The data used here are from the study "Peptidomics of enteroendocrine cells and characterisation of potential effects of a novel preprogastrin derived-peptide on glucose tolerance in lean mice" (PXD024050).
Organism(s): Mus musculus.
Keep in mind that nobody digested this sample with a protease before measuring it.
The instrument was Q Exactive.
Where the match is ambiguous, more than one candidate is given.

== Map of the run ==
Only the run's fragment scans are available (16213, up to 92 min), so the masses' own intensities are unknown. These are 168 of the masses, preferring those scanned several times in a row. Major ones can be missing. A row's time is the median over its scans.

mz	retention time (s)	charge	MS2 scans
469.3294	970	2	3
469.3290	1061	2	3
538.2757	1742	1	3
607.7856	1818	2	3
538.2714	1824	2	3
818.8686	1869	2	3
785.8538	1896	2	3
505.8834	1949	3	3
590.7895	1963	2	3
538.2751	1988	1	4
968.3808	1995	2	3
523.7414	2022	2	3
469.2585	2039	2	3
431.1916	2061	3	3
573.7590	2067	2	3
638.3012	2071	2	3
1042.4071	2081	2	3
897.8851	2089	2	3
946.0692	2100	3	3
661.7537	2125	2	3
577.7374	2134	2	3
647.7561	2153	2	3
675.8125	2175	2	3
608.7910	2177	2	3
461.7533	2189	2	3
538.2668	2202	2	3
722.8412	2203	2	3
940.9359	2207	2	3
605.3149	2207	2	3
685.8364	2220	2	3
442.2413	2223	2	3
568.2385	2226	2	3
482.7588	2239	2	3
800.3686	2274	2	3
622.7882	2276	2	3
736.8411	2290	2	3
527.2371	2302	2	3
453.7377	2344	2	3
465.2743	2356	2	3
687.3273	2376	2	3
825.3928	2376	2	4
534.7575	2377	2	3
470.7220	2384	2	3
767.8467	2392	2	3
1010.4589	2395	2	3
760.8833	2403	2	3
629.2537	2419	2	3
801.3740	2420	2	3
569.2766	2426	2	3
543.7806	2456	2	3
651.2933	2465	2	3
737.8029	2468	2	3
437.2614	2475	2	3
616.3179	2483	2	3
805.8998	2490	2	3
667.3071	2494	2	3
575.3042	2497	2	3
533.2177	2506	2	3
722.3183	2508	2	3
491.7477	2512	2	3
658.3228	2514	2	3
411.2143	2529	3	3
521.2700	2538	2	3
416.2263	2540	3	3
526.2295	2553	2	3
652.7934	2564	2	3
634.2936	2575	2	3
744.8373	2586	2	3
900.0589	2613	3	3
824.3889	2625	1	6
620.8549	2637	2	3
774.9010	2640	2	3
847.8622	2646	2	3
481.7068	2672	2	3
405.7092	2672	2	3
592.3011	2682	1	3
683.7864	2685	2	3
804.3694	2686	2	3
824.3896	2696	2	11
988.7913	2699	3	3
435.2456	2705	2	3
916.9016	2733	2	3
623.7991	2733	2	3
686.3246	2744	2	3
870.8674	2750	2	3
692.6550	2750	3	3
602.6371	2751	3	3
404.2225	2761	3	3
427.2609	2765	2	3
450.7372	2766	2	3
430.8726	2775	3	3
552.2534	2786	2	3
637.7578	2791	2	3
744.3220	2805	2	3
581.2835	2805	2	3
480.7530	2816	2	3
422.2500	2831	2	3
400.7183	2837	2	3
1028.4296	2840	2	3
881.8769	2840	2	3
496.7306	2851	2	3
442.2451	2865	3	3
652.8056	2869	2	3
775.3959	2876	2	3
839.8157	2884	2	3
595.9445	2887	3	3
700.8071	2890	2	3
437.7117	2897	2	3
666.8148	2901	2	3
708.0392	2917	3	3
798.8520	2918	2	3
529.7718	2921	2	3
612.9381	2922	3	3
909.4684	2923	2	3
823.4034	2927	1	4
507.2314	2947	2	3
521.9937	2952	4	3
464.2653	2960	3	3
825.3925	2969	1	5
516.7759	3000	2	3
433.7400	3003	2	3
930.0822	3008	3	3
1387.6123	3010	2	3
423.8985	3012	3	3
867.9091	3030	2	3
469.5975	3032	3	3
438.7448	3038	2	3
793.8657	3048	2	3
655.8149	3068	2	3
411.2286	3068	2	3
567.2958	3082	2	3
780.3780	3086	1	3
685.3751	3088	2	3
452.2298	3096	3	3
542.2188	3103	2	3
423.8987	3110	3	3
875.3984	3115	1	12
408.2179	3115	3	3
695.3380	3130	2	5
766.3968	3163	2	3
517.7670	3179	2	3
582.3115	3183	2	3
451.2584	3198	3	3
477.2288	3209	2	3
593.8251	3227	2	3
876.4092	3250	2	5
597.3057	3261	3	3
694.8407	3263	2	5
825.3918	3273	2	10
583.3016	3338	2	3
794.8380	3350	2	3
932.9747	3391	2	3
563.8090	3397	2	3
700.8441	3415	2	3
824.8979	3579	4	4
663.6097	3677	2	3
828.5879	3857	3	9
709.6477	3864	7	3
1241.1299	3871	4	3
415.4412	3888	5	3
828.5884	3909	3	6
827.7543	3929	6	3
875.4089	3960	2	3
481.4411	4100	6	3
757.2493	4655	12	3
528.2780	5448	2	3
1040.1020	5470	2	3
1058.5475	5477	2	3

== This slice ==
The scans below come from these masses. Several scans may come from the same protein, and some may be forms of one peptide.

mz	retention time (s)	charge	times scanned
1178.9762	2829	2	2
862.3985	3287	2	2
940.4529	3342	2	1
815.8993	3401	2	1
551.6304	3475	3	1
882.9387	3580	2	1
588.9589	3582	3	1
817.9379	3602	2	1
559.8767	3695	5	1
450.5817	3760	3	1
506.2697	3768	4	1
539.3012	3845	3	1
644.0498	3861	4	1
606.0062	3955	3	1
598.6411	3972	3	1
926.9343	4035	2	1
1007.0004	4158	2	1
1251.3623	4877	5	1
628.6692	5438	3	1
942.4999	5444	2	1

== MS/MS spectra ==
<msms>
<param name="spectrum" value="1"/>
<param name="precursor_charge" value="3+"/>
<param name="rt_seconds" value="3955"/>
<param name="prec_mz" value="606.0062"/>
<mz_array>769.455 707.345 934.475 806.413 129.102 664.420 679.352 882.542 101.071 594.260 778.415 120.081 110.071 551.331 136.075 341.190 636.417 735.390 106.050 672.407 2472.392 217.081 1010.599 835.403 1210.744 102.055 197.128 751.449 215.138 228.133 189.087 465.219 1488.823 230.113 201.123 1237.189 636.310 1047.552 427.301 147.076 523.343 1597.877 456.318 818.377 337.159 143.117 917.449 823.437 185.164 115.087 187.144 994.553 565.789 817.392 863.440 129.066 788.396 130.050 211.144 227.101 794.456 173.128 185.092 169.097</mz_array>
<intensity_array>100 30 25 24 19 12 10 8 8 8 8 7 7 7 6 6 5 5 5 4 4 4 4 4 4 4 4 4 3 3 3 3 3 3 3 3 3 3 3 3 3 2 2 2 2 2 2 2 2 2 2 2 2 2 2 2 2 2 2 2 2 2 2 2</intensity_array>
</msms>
Candidate peptides:
1. AAGHQELVQIPSRPLLS 99%
Source protein: Mitotic interactor and substrate of PLK1 (Misp, Q9D279)
Marked peaks: [(769.455, "y7"), (707.345, "b7"), (934.475, "b9"), (806.413, "b8"), (679.352, "a7"), (882.542, "y8"), (101.071, "imm Q"), (594.260, "b6"), (778.415, "a8"), (110.071, "imm H"), (551.331, "int(PSRPL)"), (341.190, "int(PSR)"), (106.050, "y1"), (672.407, "y6"), (1010.599, "y9"), (102.055, "imm E"), (751.449, "y7-H2O"), (228.133, "int(VQ)"), (465.219, "b5"), (201.123, "y2-H2O"), (1047.552, "b10"), (1597.877, "b15"), (337.159, "b4"), (917.449, "b9-NH3"), (115.087, "a2"), (129.066, "int(AG)"), (788.396, "b8-H2O"), (211.144, "int(IP)"), (185.092, "int(PS)")]

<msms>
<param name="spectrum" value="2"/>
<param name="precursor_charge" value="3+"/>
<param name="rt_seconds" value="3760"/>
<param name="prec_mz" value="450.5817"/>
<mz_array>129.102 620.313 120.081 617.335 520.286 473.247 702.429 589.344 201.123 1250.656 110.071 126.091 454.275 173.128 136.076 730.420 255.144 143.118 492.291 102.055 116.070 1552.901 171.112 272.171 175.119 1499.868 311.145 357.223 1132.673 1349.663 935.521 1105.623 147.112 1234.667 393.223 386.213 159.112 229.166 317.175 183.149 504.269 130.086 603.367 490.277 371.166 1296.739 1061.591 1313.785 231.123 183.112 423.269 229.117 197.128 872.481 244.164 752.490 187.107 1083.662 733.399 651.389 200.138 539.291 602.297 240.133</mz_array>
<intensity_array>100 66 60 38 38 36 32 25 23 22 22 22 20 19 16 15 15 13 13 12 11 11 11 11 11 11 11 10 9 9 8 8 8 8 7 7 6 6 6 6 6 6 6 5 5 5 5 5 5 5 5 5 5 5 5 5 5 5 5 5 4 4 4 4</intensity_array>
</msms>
Candidate peptides:
1. VTRYPIFSNPR 99%
Source protein: Mitotic interactor and substrate of PLK1 (Misp, Q9D279)
Marked peaks: [(620.313, "y5"), (120.081, "imm F"), (617.335, "b5"), (520.286, "b4"), (473.247, "y4"), (702.429, "a6"), (589.344, "a5"), (201.123, "b2"), (1250.656, "y10"), (173.128, "a2"), (136.076, "imm Y"), (730.420, "b6"), (255.144, "y2-NH3"), (492.291, "a4"), (272.171, "y2"), (175.119, "y1"), (357.223, "b3"), (386.213, "y3"), (183.112, "b2-H2O"), (733.399, "y6"), (602.297, "y5-H2O")]

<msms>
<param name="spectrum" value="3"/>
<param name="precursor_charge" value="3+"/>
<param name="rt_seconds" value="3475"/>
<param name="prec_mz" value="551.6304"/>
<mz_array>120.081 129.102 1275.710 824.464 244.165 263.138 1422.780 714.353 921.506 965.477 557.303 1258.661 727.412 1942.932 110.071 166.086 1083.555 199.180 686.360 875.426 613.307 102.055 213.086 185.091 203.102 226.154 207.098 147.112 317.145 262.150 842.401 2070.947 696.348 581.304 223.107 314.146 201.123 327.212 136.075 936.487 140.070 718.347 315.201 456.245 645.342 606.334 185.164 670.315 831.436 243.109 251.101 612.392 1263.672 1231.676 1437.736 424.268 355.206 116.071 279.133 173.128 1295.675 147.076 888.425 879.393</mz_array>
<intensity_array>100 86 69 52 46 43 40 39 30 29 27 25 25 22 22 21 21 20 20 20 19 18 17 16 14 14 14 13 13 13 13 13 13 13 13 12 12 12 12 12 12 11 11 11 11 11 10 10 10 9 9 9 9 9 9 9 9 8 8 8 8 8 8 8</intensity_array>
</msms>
Candidate peptides:
1. ETFPRTPPGINQAPK 99%
Source protein: Mitotic interactor and substrate of PLK1 (Misp, Q9D279)
Marked peaks: [(120.081, "imm F"), (129.102, "y1-H2O"), (1275.710, "y12"), (824.464, "y8"), (244.165, "y2"), (1422.780, "y13"), (714.353, "b6-H2O"), (921.506, "y9"), (965.477, "b9-H2O"), (557.303, "y5"), (727.412, "y7"), (613.307, "b5-H2O"), (102.055, "a1"), (213.086, "b2-H2O"), (203.102, "a2"), (226.154, "y2-H2O"), (147.112, "y1"), (696.348, "b13-H2O^2"), (581.304, "int(PGINQA)"), (314.146, "int(NQA)"), (315.201, "y3"), (606.334, "int(PRTPPG)"), (243.109, "int(NQ)"), (355.206, "int(PRT)")]

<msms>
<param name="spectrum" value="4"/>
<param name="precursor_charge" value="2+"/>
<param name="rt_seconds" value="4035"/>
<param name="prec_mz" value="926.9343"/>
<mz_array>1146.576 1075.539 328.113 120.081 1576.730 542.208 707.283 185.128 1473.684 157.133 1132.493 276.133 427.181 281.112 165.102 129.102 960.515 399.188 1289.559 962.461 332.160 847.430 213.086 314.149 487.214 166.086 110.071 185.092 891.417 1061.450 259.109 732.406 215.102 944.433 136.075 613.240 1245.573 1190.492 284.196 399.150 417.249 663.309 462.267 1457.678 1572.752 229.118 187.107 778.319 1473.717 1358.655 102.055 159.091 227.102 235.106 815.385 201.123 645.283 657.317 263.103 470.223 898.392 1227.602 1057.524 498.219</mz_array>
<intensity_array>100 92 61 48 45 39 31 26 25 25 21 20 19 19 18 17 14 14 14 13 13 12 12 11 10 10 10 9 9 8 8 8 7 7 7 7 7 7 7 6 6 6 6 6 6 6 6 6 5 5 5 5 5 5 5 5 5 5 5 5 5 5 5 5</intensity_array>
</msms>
Candidate peptides:
1. AIVEYRDLDAPDDVDF 99%
Source protein: Serrate RNA effector molecule homolog (Srrt, Q99MR6)
Marked peaks: [(1146.576, "b10"), (1075.539, "b9"), (328.113, "int(PDD)"), (120.081, "imm F"), (542.208, "int(PDDVD)"), (707.283, "y6"), (185.128, "b2"), (1473.684, "b13"), (157.133, "a2"), (427.181, "int(PDDV)"), (281.112, "y2"), (960.515, "b8"), (847.430, "b7"), (213.086, "int(PD)"), (166.086, "y1"), (185.092, "int(PD-CO)"), (891.417, "y15^2"), (732.406, "b6"), (215.102, "int(DV)"), (136.075, "imm Y"), (284.196, "b3"), (399.150, "int(DAPD)"), (1572.752, "b14"), (229.118, "int(VE)"), (187.107, "int(DV-CO)"), (778.319, "y7"), (1358.655, "b12"), (102.055, "imm E"), (201.123, "int(VE-CO)"), (263.103, "y2-H2O"), (1057.524, "b9-H2O")]

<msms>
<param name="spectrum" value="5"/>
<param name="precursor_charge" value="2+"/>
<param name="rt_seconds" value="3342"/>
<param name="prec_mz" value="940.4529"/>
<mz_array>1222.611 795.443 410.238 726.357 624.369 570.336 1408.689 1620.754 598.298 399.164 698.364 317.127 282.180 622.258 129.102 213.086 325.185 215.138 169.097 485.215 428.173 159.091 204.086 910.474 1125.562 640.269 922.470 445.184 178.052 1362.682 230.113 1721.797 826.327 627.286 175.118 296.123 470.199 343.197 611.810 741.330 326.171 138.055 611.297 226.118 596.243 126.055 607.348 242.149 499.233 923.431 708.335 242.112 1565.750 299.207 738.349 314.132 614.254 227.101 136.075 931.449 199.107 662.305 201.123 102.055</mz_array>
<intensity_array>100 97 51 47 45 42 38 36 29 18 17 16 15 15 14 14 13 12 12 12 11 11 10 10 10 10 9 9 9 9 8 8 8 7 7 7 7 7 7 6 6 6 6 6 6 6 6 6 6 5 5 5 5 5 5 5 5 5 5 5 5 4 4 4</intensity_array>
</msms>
Candidate peptides:
1. ASTPDWPSQDPQPGLQR 99%
Source protein: Mitotic interactor and substrate of PLK1 (Misp, Q9D279)
Marked peaks: [(1222.611, "y11"), (795.443, "y7"), (570.336, "y5"), (1408.689, "y12"), (1620.754, "y14"), (399.164, "int(PDW)"), (213.086, "int(PD)"), (428.173, "int(PSQD)"), (159.091, "imm W"), (910.474, "y8"), (1125.562, "y10"), (640.269, "b6-H2O"), (175.118, "y1"), (296.123, "int(TPD-H2O)"), (611.810, "y11^2"), (226.118, "int(PQ)"), (242.149, "int(LQ)"), (242.112, "b3-H2O"), (314.132, "int(TPD)"), (931.449, "p-H2O^2"), (199.107, "int(TP)")]

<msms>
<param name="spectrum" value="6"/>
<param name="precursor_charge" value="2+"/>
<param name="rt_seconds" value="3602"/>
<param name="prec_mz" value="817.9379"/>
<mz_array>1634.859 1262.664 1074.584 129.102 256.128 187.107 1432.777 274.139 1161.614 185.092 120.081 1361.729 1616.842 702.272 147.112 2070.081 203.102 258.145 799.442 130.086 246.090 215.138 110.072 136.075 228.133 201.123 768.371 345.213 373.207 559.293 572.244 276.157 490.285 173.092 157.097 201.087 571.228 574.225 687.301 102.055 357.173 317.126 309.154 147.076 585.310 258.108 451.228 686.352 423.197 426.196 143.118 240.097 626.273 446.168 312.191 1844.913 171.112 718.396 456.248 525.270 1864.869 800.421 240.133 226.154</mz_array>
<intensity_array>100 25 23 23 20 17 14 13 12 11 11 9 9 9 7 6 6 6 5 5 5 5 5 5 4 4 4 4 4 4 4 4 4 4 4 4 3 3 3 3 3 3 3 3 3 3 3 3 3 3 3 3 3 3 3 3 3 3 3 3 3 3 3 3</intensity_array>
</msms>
Candidate peptides:
1. TTAVTSPMKEVTLEK 99%
Source protein: Mitotic interactor and substrate of PLK1 (Misp, Q9D279)
Marked peaks: [(1634.859, "p"), (1262.664, "y11"), (1074.584, "y9"), (129.102, "y1-H2O"), (256.128, "b3-H2O"), (1432.777, "y13"), (274.139, "b3"), (1161.614, "y10"), (185.092, "b2-H2O"), (1361.729, "y12"), (147.112, "y1"), (203.102, "b2"), (258.145, "y2-H2O"), (130.086, "y1-NH3"), (345.213, "a4"), (373.207, "b4"), (276.157, "y2"), (490.285, "y4"), (102.055, "imm E"), (686.352, "int(PMKEVT)"), (718.396, "y6"), (456.248, "b5-H2O")]

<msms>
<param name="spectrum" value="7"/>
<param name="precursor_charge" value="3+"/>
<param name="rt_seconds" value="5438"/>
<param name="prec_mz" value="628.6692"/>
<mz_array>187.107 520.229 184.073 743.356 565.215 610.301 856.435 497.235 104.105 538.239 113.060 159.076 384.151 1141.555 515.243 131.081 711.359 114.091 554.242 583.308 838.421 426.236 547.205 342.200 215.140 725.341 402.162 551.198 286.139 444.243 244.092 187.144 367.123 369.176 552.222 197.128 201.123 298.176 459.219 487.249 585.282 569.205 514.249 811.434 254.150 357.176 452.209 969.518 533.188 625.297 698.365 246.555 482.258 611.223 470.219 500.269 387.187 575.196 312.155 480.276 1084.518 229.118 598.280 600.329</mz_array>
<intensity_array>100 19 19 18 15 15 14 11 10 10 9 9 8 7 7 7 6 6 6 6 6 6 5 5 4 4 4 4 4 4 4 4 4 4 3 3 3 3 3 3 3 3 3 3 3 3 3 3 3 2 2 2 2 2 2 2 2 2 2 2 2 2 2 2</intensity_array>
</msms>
Candidate peptides:
1. SAGGELLDLLGDITLTGAPA 90%
Source protein: AP-1 complex subunit gamma-1 (Ap1g1, P22892)
Marked peaks: [(187.107, "y2"), (743.356, "b8"), (856.435, "b9"), (497.235, "b6-H2O"), (159.076, "b2"), (384.151, "b5-H2O"), (1141.555, "b12"), (515.243, "b6"), (131.081, "a2"), (838.421, "b9-H2O"), (342.200, "int(LLD)"), (215.140, "int(IT)"), (725.341, "b8-H2O"), (402.162, "b5"), (286.139, "int(LGD)"), (244.092, "int(GGE)"), (187.144, "int(IT-CO)"), (197.128, "int(IT-H2O)"), (201.123, "int(LD-CO)"), (487.249, "a6"), (357.176, "int(GGEL)"), (969.518, "b10"), (387.187, "int(GDIT)"), (229.118, "int(LD)")]

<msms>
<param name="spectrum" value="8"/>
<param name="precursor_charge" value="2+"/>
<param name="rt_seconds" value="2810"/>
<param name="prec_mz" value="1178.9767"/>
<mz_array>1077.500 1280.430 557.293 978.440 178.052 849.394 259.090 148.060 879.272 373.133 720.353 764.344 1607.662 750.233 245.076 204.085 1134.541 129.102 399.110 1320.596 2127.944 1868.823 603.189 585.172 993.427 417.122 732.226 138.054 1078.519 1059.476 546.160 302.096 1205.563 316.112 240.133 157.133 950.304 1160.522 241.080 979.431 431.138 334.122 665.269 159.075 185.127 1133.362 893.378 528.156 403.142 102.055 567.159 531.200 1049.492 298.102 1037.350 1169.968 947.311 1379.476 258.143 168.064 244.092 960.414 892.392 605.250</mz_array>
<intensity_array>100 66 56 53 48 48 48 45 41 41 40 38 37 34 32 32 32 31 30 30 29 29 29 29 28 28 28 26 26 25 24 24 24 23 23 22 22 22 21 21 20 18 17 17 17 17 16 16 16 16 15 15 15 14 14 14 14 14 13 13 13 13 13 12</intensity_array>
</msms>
Candidate peptides:
1. ALEKDYEEVGADSAEGDDEGEE 99%
Source protein: Tubulin alpha-1C chain (Tuba1c, P68373)
Marked peaks: [(1077.500, "b9"), (1280.430, "y13"), (557.293, "b5"), (978.440, "b8"), (849.394, "b7"), (259.090, "y2-H2O"), (148.060, "y1"), (879.272, "y8"), (373.133, "int(AEGD)"), (720.353, "b6"), (750.233, "y7"), (245.076, "int(DE)"), (1134.541, "b10"), (1320.596, "b12"), (417.122, "int(EGDD)"), (732.226, "y7-H2O"), (1059.476, "b9-H2O"), (302.096, "int(EGD)"), (1205.563, "b11"), (316.112, "y3-H2O"), (240.133, "int(EK-H2O)"), (157.133, "a2"), (950.304, "y9"), (431.138, "int(DEGE)"), (334.122, "y3"), (159.075, "int(SA)"), (185.127, "b2"), (403.142, "int(DSAE)"), (102.055, "imm E"), (1037.350, "y10"), (1169.968, "p-H2O^2"), (1379.476, "y14"), (258.143, "int(EK)"), (244.092, "int(GAD)"), (960.414, "b8-H2O")]

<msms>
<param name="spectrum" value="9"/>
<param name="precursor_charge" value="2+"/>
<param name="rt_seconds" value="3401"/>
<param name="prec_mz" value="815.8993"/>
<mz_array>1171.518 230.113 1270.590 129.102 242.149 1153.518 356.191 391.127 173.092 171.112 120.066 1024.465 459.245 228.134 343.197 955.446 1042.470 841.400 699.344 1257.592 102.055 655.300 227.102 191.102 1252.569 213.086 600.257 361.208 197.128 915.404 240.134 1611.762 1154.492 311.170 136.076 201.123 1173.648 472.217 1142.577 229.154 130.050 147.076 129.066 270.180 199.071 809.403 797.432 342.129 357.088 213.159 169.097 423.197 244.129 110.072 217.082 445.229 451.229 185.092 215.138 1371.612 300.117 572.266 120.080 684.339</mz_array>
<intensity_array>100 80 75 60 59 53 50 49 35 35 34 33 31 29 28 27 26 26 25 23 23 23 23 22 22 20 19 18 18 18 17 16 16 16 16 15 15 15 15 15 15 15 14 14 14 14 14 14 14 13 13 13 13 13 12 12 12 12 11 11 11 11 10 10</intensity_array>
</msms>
Candidate peptides:
1. AGINPSDSVNSEVLGAT 99%
Source protein: Mitotic interactor and substrate of PLK1 (Misp, Q9D279)
Marked peaks: [(1171.518, "b12"), (230.113, "y3-H2O"), (1270.590, "b13"), (242.149, "b3"), (1153.518, "b12-H2O"), (356.191, "b4"), (173.092, "y2-H2O"), (171.112, "int(GI)"), (120.066, "y1"), (1024.465, "b11-H2O"), (228.134, "int(IN)"), (343.197, "y4-H2O"), (955.446, "b10"), (1042.470, "b11"), (841.400, "b9"), (1257.592, "y13-H2O"), (102.055, "y1-H2O"), (655.300, "b7"), (191.102, "y2"), (1252.569, "b13-H2O"), (600.257, "int(PSDSVN)"), (361.208, "y4"), (1154.492, "b12-NH3"), (129.066, "b2"), (270.180, "int(VLG)"), (199.071, "int(SE-H2O)"), (213.159, "int(VL)"), (217.082, "int(SE)"), (185.092, "int(PS)"), (300.117, "int(PSD)")]

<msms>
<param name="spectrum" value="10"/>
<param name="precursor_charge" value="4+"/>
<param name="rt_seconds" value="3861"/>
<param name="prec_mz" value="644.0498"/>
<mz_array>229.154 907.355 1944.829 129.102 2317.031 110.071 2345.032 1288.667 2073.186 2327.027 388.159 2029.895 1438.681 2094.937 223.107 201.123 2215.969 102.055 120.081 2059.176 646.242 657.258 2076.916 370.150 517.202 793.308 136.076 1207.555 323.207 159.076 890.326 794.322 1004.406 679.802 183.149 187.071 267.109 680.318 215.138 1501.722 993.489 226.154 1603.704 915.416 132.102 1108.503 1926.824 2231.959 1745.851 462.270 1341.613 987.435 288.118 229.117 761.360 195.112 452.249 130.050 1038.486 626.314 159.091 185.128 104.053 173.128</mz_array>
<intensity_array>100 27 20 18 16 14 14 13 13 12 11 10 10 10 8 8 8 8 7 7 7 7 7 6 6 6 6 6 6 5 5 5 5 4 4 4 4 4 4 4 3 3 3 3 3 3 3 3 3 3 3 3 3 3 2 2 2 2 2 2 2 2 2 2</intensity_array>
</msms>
Candidate peptides:
1. SYHEEFNPPKEPMKDDITGEPL 99%
Source protein: Adenylate kinase 2, mitochondrial (Ak2, Q9WTP6)
Marked peaks: [(229.154, "y2"), (907.355, "b7"), (1944.829, "b16"), (2317.031, "a20"), (110.071, "imm H"), (2345.032, "b20"), (2327.027, "b20-H2O"), (388.159, "b3"), (223.107, "a2"), (201.123, "int(DI-CO)"), (2215.969, "b19"), (102.055, "imm E"), (120.081, "imm F"), (646.242, "b5"), (370.150, "b3-H2O"), (517.202, "b4"), (793.308, "b6"), (136.076, "imm Y"), (323.207, "int(PPK)"), (159.076, "int(TG)"), (890.326, "b7-NH3"), (1004.406, "b8"), (679.802, "b11^2"), (187.071, "int(GE)"), (267.109, "int(HE)"), (215.138, "int(IT)"), (226.154, "int(PK)"), (915.416, "b15^2"), (132.102, "y1"), (1108.503, "b19^2"), (1926.824, "b16-H2O"), (288.118, "int(TGE)"), (229.117, "int(DI)"), (195.112, "int(PP)"), (452.249, "int(PPKE)"), (104.053, "imm M")]

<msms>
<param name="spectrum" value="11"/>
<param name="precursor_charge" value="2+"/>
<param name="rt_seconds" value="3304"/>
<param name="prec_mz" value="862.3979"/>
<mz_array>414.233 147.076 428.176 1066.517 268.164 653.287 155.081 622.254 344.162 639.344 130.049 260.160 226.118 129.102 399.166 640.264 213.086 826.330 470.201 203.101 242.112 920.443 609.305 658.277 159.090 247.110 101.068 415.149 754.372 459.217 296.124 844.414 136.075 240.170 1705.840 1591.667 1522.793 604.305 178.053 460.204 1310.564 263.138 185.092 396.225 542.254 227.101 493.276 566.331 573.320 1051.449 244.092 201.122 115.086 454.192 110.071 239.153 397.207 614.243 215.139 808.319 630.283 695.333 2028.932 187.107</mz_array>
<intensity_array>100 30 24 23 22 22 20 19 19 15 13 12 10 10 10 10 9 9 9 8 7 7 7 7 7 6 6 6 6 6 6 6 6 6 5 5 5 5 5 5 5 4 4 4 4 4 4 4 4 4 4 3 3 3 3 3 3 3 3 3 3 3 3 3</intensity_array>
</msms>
Relative to scan 5, the neutral mass is about 156.11 Da lighter. Shifted by that mass: that scan's y5 to 414.233 (y4 here), y7 to 639.344 (y6 here), y8 to 754.372 (y7 here), y11 to 1066.517 (y10 here).
Candidate peptides:
1. ASTPDWPSQDPQPGLQ 90%
Source protein: Mitotic interactor and substrate of PLK1 (Misp, Q9D279)
Marked peaks: [(414.233, "y4"), (147.076, "y1"), (428.176, "int(PSQD)"), (1066.517, "y10"), (268.164, "int(PGL)"), (653.287, "int(PSQDPQ)"), (155.081, "int(PG)"), (639.344, "y6"), (130.049, "y1-NH3"), (260.160, "y2"), (226.118, "int(PQ)"), (399.166, "int(PDW)"), (640.264, "b6-H2O"), (213.086, "int(PD)"), (242.112, "b3-H2O"), (658.277, "b6"), (159.090, "imm W"), (754.372, "y7"), (1310.564, "b12"), (185.092, "int(PS)"), (396.225, "y4-H2O"), (493.276, "int(PQPGL)"), (244.092, "int(QD)"), (454.192, "b5-H2O"), (397.207, "y4-NH3"), (630.283, "a6")]

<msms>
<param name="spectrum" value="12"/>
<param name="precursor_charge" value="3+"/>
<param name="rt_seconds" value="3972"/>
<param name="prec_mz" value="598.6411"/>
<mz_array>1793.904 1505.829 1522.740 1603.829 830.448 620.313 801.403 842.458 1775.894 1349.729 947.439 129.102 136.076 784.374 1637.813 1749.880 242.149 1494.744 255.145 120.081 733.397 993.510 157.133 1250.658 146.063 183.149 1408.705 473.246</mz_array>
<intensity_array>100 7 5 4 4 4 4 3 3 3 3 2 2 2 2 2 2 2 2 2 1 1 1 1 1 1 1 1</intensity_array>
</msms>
Relative to scan 2, this peptide measures about 444.18 Da heavier. Recurring here: scan 2's y4, y5, y6 and y10. Moved by the same mass: that scan's b3 to 801.403 (b6 here).
Candidate peptides:
1. [+42.0106]-MDRVTRYPIFSNPR 99%
Source protein: Mitotic interactor and substrate of PLK1 (Misp, Q9D279)
Marked peaks: [(1793.904, "p"), (1505.829, "y12"), (1522.740, "b12"), (1603.829, "y13-NH3"), (830.448, "y7"), (620.313, "y5"), (801.403, "b6"), (1349.729, "y11"), (947.439, "b7-NH3"), (136.076, "imm Y"), (784.374, "b6-NH3"), (1494.744, "a12"), (255.145, "y2-NH3"), (120.081, "imm F"), (733.397, "y6"), (993.510, "y8"), (1250.658, "y10"), (146.063, "a1"), (1408.705, "b11"), (473.246, "y4")]

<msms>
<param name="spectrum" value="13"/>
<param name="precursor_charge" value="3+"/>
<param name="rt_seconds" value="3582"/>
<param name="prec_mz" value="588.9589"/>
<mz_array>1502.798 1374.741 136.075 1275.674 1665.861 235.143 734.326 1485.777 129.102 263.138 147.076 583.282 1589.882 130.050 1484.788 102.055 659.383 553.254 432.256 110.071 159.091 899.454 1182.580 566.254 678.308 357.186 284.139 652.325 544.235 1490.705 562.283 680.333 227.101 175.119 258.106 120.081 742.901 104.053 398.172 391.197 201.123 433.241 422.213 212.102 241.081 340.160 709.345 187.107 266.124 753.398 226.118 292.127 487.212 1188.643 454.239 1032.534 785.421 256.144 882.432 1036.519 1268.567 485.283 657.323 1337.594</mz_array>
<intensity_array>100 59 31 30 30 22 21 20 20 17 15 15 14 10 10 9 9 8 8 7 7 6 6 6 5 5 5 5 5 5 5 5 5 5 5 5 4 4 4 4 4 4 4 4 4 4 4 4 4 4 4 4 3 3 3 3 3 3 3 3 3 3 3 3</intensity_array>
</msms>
Candidate peptides:
1. KNNPEPWNKLGPNEQ 99%
Source protein: Cytochrome c oxidase subunit NDUFA4 (Ndufa4, Q62425)
Marked peaks: [(147.076, "y1"), (583.282, "b5"), (130.050, "y1-NH3"), (102.055, "imm E"), (159.091, "imm W"), (899.454, "y8"), (1182.580, "y10"), (566.254, "b5-NH3"), (357.186, "b3"), (544.235, "y5"), (680.333, "b6"), (258.106, "y2-H2O"), (340.160, "b3-NH3"), (226.118, "b2-NH3"), (487.212, "y4"), (454.239, "b4"), (785.421, "y7"), (882.432, "y8-NH3"), (657.323, "y6")]
Further peaks fit a co-eluting peptide: VYQVSRTSGGAGGLGSLR/3 at m/z 588.98, with y1 175.119, b2 263.138, b3 391.197, y4 432.256, y7 659.383, y12 1032.534, y13 1188.643, y14 1275.674, y15 1374.741, y16 1502.798, y17 1665.861

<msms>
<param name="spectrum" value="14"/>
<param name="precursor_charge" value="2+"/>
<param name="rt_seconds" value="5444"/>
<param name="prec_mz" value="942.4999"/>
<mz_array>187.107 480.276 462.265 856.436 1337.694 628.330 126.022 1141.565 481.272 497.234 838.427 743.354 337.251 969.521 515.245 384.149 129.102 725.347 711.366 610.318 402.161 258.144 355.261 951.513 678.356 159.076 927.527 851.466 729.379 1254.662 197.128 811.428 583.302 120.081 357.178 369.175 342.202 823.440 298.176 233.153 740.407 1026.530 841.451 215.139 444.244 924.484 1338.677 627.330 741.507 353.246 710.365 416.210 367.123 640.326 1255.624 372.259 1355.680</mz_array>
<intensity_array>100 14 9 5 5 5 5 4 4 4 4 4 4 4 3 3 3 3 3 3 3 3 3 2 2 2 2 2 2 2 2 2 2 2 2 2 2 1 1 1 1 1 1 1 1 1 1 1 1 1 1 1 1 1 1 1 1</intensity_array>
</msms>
Same neutral mass as scan 7, at another charge and at about the same time. Shared peaks include that scan's b2, b5, b6, b8, b9, b10, b12 and y2.
Candidate peptides:
1. SAGGELLDLLGDITLTGAPA 99%
Source protein: AP-1 complex subunit gamma-1 (Ap1g1, P22892)
Marked peaks: [(187.107, "y2"), (856.436, "b9"), (1337.694, "b14-H2O"), (628.330, "b7"), (1141.565, "b12"), (497.234, "b6-H2O"), (838.427, "b9-H2O"), (743.354, "b8"), (969.521, "b10"), (515.245, "b6"), (384.149, "b5-H2O"), (725.347, "b8-H2O"), (610.318, "b7-H2O"), (402.161, "b5"), (258.144, "y3"), (951.513, "b10-H2O"), (159.076, "b2"), (1254.662, "b13"), (197.128, "int(IT-H2O)"), (357.178, "int(GGEL)"), (342.202, "int(LLD)"), (1026.530, "b11"), (215.139, "int(IT)"), (416.210, "y5"), (1355.680, "b14")]

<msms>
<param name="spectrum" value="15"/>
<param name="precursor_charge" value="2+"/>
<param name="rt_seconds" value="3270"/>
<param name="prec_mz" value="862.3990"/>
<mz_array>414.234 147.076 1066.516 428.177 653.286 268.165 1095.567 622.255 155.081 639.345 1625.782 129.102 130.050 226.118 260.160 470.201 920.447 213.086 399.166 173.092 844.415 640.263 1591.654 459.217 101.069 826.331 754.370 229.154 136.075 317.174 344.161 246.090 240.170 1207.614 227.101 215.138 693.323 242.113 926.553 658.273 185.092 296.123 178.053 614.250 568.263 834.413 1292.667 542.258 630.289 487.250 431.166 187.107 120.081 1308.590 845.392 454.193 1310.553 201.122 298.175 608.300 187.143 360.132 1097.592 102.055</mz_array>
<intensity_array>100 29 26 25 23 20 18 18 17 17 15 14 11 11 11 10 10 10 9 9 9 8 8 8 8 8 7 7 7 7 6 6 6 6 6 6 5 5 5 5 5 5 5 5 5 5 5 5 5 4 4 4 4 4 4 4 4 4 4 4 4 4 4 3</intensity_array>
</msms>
Same precursor as scan 11. Shared peaks include scan 11's b12, y1, y2, y4, y6, y7 and y10.
Candidate peptides:
1. ASTPDWPSQDPQPGLQ 90%
Source protein: Mitotic interactor and substrate of PLK1 (Misp, Q9D279)
Marked peaks: [(414.234, "y4"), (147.076, "y1"), (1066.516, "y10"), (428.177, "int(PSQD)"), (653.286, "int(PSQDPQ)"), (268.165, "int(PGL)"), (639.345, "y6"), (130.050, "y1-NH3"), (260.160, "y2"), (399.166, "int(PDW)"), (754.370, "y7"), (242.113, "b3-H2O"), (454.193, "b5-H2O"), (1310.553, "b12")]

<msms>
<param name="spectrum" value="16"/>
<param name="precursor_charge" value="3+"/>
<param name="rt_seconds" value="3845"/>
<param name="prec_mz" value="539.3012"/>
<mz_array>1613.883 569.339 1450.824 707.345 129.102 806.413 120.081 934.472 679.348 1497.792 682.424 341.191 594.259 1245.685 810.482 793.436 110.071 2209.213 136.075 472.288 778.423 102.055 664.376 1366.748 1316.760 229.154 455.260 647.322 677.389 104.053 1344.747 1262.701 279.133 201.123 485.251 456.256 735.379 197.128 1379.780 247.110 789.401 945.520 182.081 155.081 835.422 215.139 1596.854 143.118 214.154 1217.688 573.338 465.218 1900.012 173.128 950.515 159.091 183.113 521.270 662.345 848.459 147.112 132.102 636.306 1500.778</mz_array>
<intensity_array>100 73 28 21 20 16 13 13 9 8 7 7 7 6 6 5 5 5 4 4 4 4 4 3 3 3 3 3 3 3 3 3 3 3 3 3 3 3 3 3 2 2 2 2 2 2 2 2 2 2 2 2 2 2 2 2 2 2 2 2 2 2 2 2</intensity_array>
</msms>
Against scan 1, the neutral mass is about 200.12 Da lighter. The peaks in common include scan 1's b5, b6, b7, b8 and b9. Moved by the same mass: scan 1's y6 to 472.288 (y4 here), y7 to 569.339 (y5 here), y8 to 682.424 (y6 here), y9 to 810.482 (y7 here).
Candidate peptides:
1. AAGHQELVQIPSRPL 99%
Source protein: Mitotic interactor and substrate of PLK1 (Misp, Q9D279)
Marked peaks: [(569.339, "y5"), (707.345, "b7"), (806.413, "b8"), (934.472, "b9"), (679.348, "a7"), (682.424, "y6"), (341.191, "int(PSR)"), (594.259, "b6"), (810.482, "y7"), (110.071, "imm H"), (472.288, "y4"), (778.423, "a8"), (102.055, "imm E"), (229.154, "y2"), (455.260, "y4-NH3"), (1262.701, "y11-NH3"), (465.218, "b5"), (132.102, "y1")]

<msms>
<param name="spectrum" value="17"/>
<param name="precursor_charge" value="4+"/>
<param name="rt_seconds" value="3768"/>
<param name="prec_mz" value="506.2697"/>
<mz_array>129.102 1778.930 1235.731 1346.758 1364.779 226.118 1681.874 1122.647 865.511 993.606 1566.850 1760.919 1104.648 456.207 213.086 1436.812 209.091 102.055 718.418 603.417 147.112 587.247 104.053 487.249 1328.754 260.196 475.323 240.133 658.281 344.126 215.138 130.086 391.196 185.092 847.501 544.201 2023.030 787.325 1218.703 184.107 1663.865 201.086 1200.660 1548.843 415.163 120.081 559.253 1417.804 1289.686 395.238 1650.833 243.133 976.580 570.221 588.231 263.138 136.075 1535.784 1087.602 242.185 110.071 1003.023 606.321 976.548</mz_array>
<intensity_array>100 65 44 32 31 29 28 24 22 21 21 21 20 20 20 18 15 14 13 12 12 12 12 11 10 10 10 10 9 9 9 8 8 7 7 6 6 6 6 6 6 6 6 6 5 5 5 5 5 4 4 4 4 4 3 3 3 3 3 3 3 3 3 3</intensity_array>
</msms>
Candidate peptides:
1. DKPDMAEIEKFDKSKLK 99%
Source protein: Thymosin beta-4 (Tmsb4x, P20065)
Marked peaks: [(129.102, "y1-H2O"), (1778.930, "y15"), (1235.731, "y10"), (1346.758, "y11-H2O"), (1364.779, "y11"), (226.118, "b2-H2O"), (1681.874, "y14"), (1122.647, "y9"), (865.511, "y7"), (993.606, "y8"), (1566.850, "y13"), (1760.919, "y15-H2O"), (456.207, "b4"), (213.086, "int(PD)"), (102.055, "imm E"), (603.417, "y5"), (147.112, "y1"), (587.247, "b5"), (104.053, "imm M"), (260.196, "y2"), (475.323, "y4"), (658.281, "b6"), (344.126, "int(PDM)"), (215.138, "int(EI-CO)"), (130.086, "y1-NH3"), (391.196, "int(KFD)"), (185.092, "int(PD-CO)"), (847.501, "y7-H2O"), (544.201, "int(PDMAE)"), (787.325, "b7"), (1218.703, "y10-NH3"), (1663.865, "y14-H2O"), (201.086, "int(AE)"), (1548.843, "y13-H2O"), (415.163, "int(PDMA)"), (120.081, "imm F"), (559.253, "a5"), (1417.804, "y12-H2O"), (243.133, "int(EI)"), (976.580, "y8-NH3"), (570.221, "b5-NH3"), (242.185, "y2-H2O")]

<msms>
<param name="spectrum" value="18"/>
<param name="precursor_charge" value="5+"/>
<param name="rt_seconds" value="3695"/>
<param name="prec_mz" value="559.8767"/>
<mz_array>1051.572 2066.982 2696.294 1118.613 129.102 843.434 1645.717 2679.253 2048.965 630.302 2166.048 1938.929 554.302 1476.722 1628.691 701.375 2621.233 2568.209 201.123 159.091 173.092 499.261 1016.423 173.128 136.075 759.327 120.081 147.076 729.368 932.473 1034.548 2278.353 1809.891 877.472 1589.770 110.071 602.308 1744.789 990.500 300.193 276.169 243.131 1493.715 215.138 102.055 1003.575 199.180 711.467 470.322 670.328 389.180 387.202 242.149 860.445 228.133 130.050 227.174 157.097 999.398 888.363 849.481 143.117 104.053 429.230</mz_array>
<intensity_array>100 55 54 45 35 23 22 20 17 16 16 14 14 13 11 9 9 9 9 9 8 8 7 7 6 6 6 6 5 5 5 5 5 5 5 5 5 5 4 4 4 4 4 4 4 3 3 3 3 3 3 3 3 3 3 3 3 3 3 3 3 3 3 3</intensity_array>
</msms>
Candidate peptides:
1. VQRDMVQETQREEDHRREGLQVG 90%
Source protein: Mitotic interactor and substrate of PLK1 (Misp, Q9D279)
Marked peaks: [(1051.572, "y9"), (2066.982, "y17"), (2696.294, "y22"), (2679.253, "y22-NH3"), (2048.965, "y17-H2O"), (630.302, "b5"), (2166.048, "y18"), (1938.929, "y16"), (701.375, "a6"), (2621.233, "b21"), (2568.209, "y21"), (499.261, "b4"), (729.368, "b6"), (1034.548, "y9-NH3"), (1809.891, "y15"), (110.071, "imm H"), (602.308, "y6"), (1744.789, "b14"), (102.055, "imm E"), (242.149, "int(LQ)"), (228.133, "b2"), (157.097, "y2-H2O"), (104.053, "imm M")]

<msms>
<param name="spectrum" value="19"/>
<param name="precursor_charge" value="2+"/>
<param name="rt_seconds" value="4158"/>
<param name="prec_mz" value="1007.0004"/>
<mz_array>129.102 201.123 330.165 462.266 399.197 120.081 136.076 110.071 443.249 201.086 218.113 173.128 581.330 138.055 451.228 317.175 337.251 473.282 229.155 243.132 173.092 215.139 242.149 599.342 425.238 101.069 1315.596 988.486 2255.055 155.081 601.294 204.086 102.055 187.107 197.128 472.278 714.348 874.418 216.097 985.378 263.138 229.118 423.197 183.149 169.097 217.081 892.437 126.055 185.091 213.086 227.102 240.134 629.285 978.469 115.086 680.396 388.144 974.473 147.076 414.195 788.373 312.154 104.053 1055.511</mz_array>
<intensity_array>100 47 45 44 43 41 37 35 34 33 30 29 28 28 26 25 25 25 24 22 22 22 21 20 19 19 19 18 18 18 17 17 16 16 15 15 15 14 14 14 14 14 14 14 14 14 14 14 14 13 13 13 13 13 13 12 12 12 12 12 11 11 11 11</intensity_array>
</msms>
Candidate peptides:
1. TVELVGVGPEAGWSQGDLQA 90%
Source protein: Mitotic interactor and substrate of PLK1 (Misp, Q9D279)
Marked peaks: [(201.123, "b2"), (330.165, "b3"), (443.249, "b4"), (201.086, "y2-NH3"), (218.113, "y2"), (173.128, "a2"), (581.330, "b6-H2O"), (599.342, "b6"), (425.238, "b4-H2O"), (1315.596, "y13"), (102.055, "imm E"), (680.396, "b7-H2O"), (388.144, "int(SQGD)"), (414.195, "int(QGDL)"), (312.154, "b3-H2O")]

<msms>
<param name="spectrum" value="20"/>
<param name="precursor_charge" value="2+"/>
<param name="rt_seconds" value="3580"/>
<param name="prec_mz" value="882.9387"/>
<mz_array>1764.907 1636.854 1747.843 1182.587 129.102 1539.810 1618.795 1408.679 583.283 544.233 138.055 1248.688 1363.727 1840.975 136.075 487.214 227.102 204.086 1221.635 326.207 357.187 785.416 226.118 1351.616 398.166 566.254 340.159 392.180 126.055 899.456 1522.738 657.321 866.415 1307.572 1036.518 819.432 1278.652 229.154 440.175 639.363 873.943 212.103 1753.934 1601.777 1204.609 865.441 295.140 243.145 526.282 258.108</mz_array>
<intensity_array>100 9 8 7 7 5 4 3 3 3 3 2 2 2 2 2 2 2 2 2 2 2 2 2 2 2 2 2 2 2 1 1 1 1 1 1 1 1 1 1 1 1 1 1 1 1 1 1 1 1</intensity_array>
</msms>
Same neutral mass as scan 13, at another charge and at about the same time. The peaks in common include scan 13's b3, b5, y4, y5, y6, y7, y8 and y10.
Candidate peptides:
1. KNNPEPWNKLGPNEQ 99%
Source protein: Cytochrome c oxidase subunit NDUFA4 (Ndufa4, Q62425)
Marked peaks: [(1182.587, "y10"), (1618.795, "b14"), (1408.679, "y12"), (583.283, "b5"), (544.233, "y5"), (487.214, "y4"), (1221.635, "b10"), (357.187, "b3"), (785.416, "y7"), (226.118, "b2-NH3"), (398.166, "int(GPNE)"), (566.254, "b5-NH3"), (340.159, "b3-NH3"), (899.456, "y8"), (1522.738, "y13"), (657.321, "y6"), (866.415, "b7"), (1278.652, "b11"), (639.363, "int(PWNKL)"), (1601.777, "b14-NH3"), (1204.609, "b10-NH3"), (243.145, "b2"), (258.108, "y2-H2O")]

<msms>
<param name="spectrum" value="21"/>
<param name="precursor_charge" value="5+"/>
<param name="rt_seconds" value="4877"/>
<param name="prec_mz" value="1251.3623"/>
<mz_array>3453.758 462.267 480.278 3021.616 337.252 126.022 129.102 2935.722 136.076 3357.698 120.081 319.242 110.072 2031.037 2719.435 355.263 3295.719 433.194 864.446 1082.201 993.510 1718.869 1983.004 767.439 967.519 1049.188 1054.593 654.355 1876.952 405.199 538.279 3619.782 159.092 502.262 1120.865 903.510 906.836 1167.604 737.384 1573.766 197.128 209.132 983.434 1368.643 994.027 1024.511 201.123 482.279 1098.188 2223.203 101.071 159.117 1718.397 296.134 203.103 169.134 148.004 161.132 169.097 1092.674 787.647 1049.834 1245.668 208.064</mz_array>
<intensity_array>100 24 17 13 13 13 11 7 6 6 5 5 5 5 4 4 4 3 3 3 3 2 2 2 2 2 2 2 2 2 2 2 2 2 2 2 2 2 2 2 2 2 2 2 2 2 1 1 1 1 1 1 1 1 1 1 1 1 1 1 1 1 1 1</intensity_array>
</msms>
Candidate peptides: none found

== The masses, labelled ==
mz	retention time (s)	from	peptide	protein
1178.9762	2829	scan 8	ALEKDYEEVGADSAEGDDEGEE	Tuba1c
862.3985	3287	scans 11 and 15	ASTPDWPSQDPQPGLQ	Misp
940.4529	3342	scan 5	ASTPDWPSQDPQPGLQR	Misp
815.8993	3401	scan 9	AGINPSDSVNSEVLGAT	Misp
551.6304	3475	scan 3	ETFPRTPPGINQAPK	Misp
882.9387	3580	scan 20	KNNPEPWNKLGPNEQ	Ndufa4
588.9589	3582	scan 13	KNNPEPWNKLGPNEQ	Ndufa4
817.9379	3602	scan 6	TTAVTSPMKEVTLEK	Misp
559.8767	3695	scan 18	VQRDMVQETQREEDHRREGLQVG	Misp
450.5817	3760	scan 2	VTRYPIFSNPR	Misp
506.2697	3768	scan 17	DKPDMAEIEKFDKSKLK	Tmsb4x
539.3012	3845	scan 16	AAGHQELVQIPSRPL	Misp
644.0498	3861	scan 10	SYHEEFNPPKEPMKDDITGEPL	Ak2
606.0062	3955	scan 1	AAGHQELVQIPSRPLLS	Misp
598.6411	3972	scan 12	[+42.0106]-MDRVTRYPIFSNPR	Misp
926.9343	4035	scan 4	AIVEYRDLDAPDDVDF	Srrt
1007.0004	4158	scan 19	TVELVGVGPEAGWSQGDLQA	Misp
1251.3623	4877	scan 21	not assigned	-
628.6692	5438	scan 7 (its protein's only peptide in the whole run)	SAGGELLDLLGDITLTGAPA	Ap1g1 (rests on one peptide)
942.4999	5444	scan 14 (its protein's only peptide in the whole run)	SAGGELLDLLGDITLTGAPA	Ap1g1 (rests on one peptide)

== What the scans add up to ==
- Scans 1, 2, 3, 5, 6, 9, 11, 12, 15, 16, 18 and 19: 11 peptides of Mitotic interactor and substrate of PLK1 (Misp, Q9D279). These scans cover residues 1-14, 30-49, 189-203, 215-229, 285-301, 321-343, 345-361 and 608-624 of its 648 residues.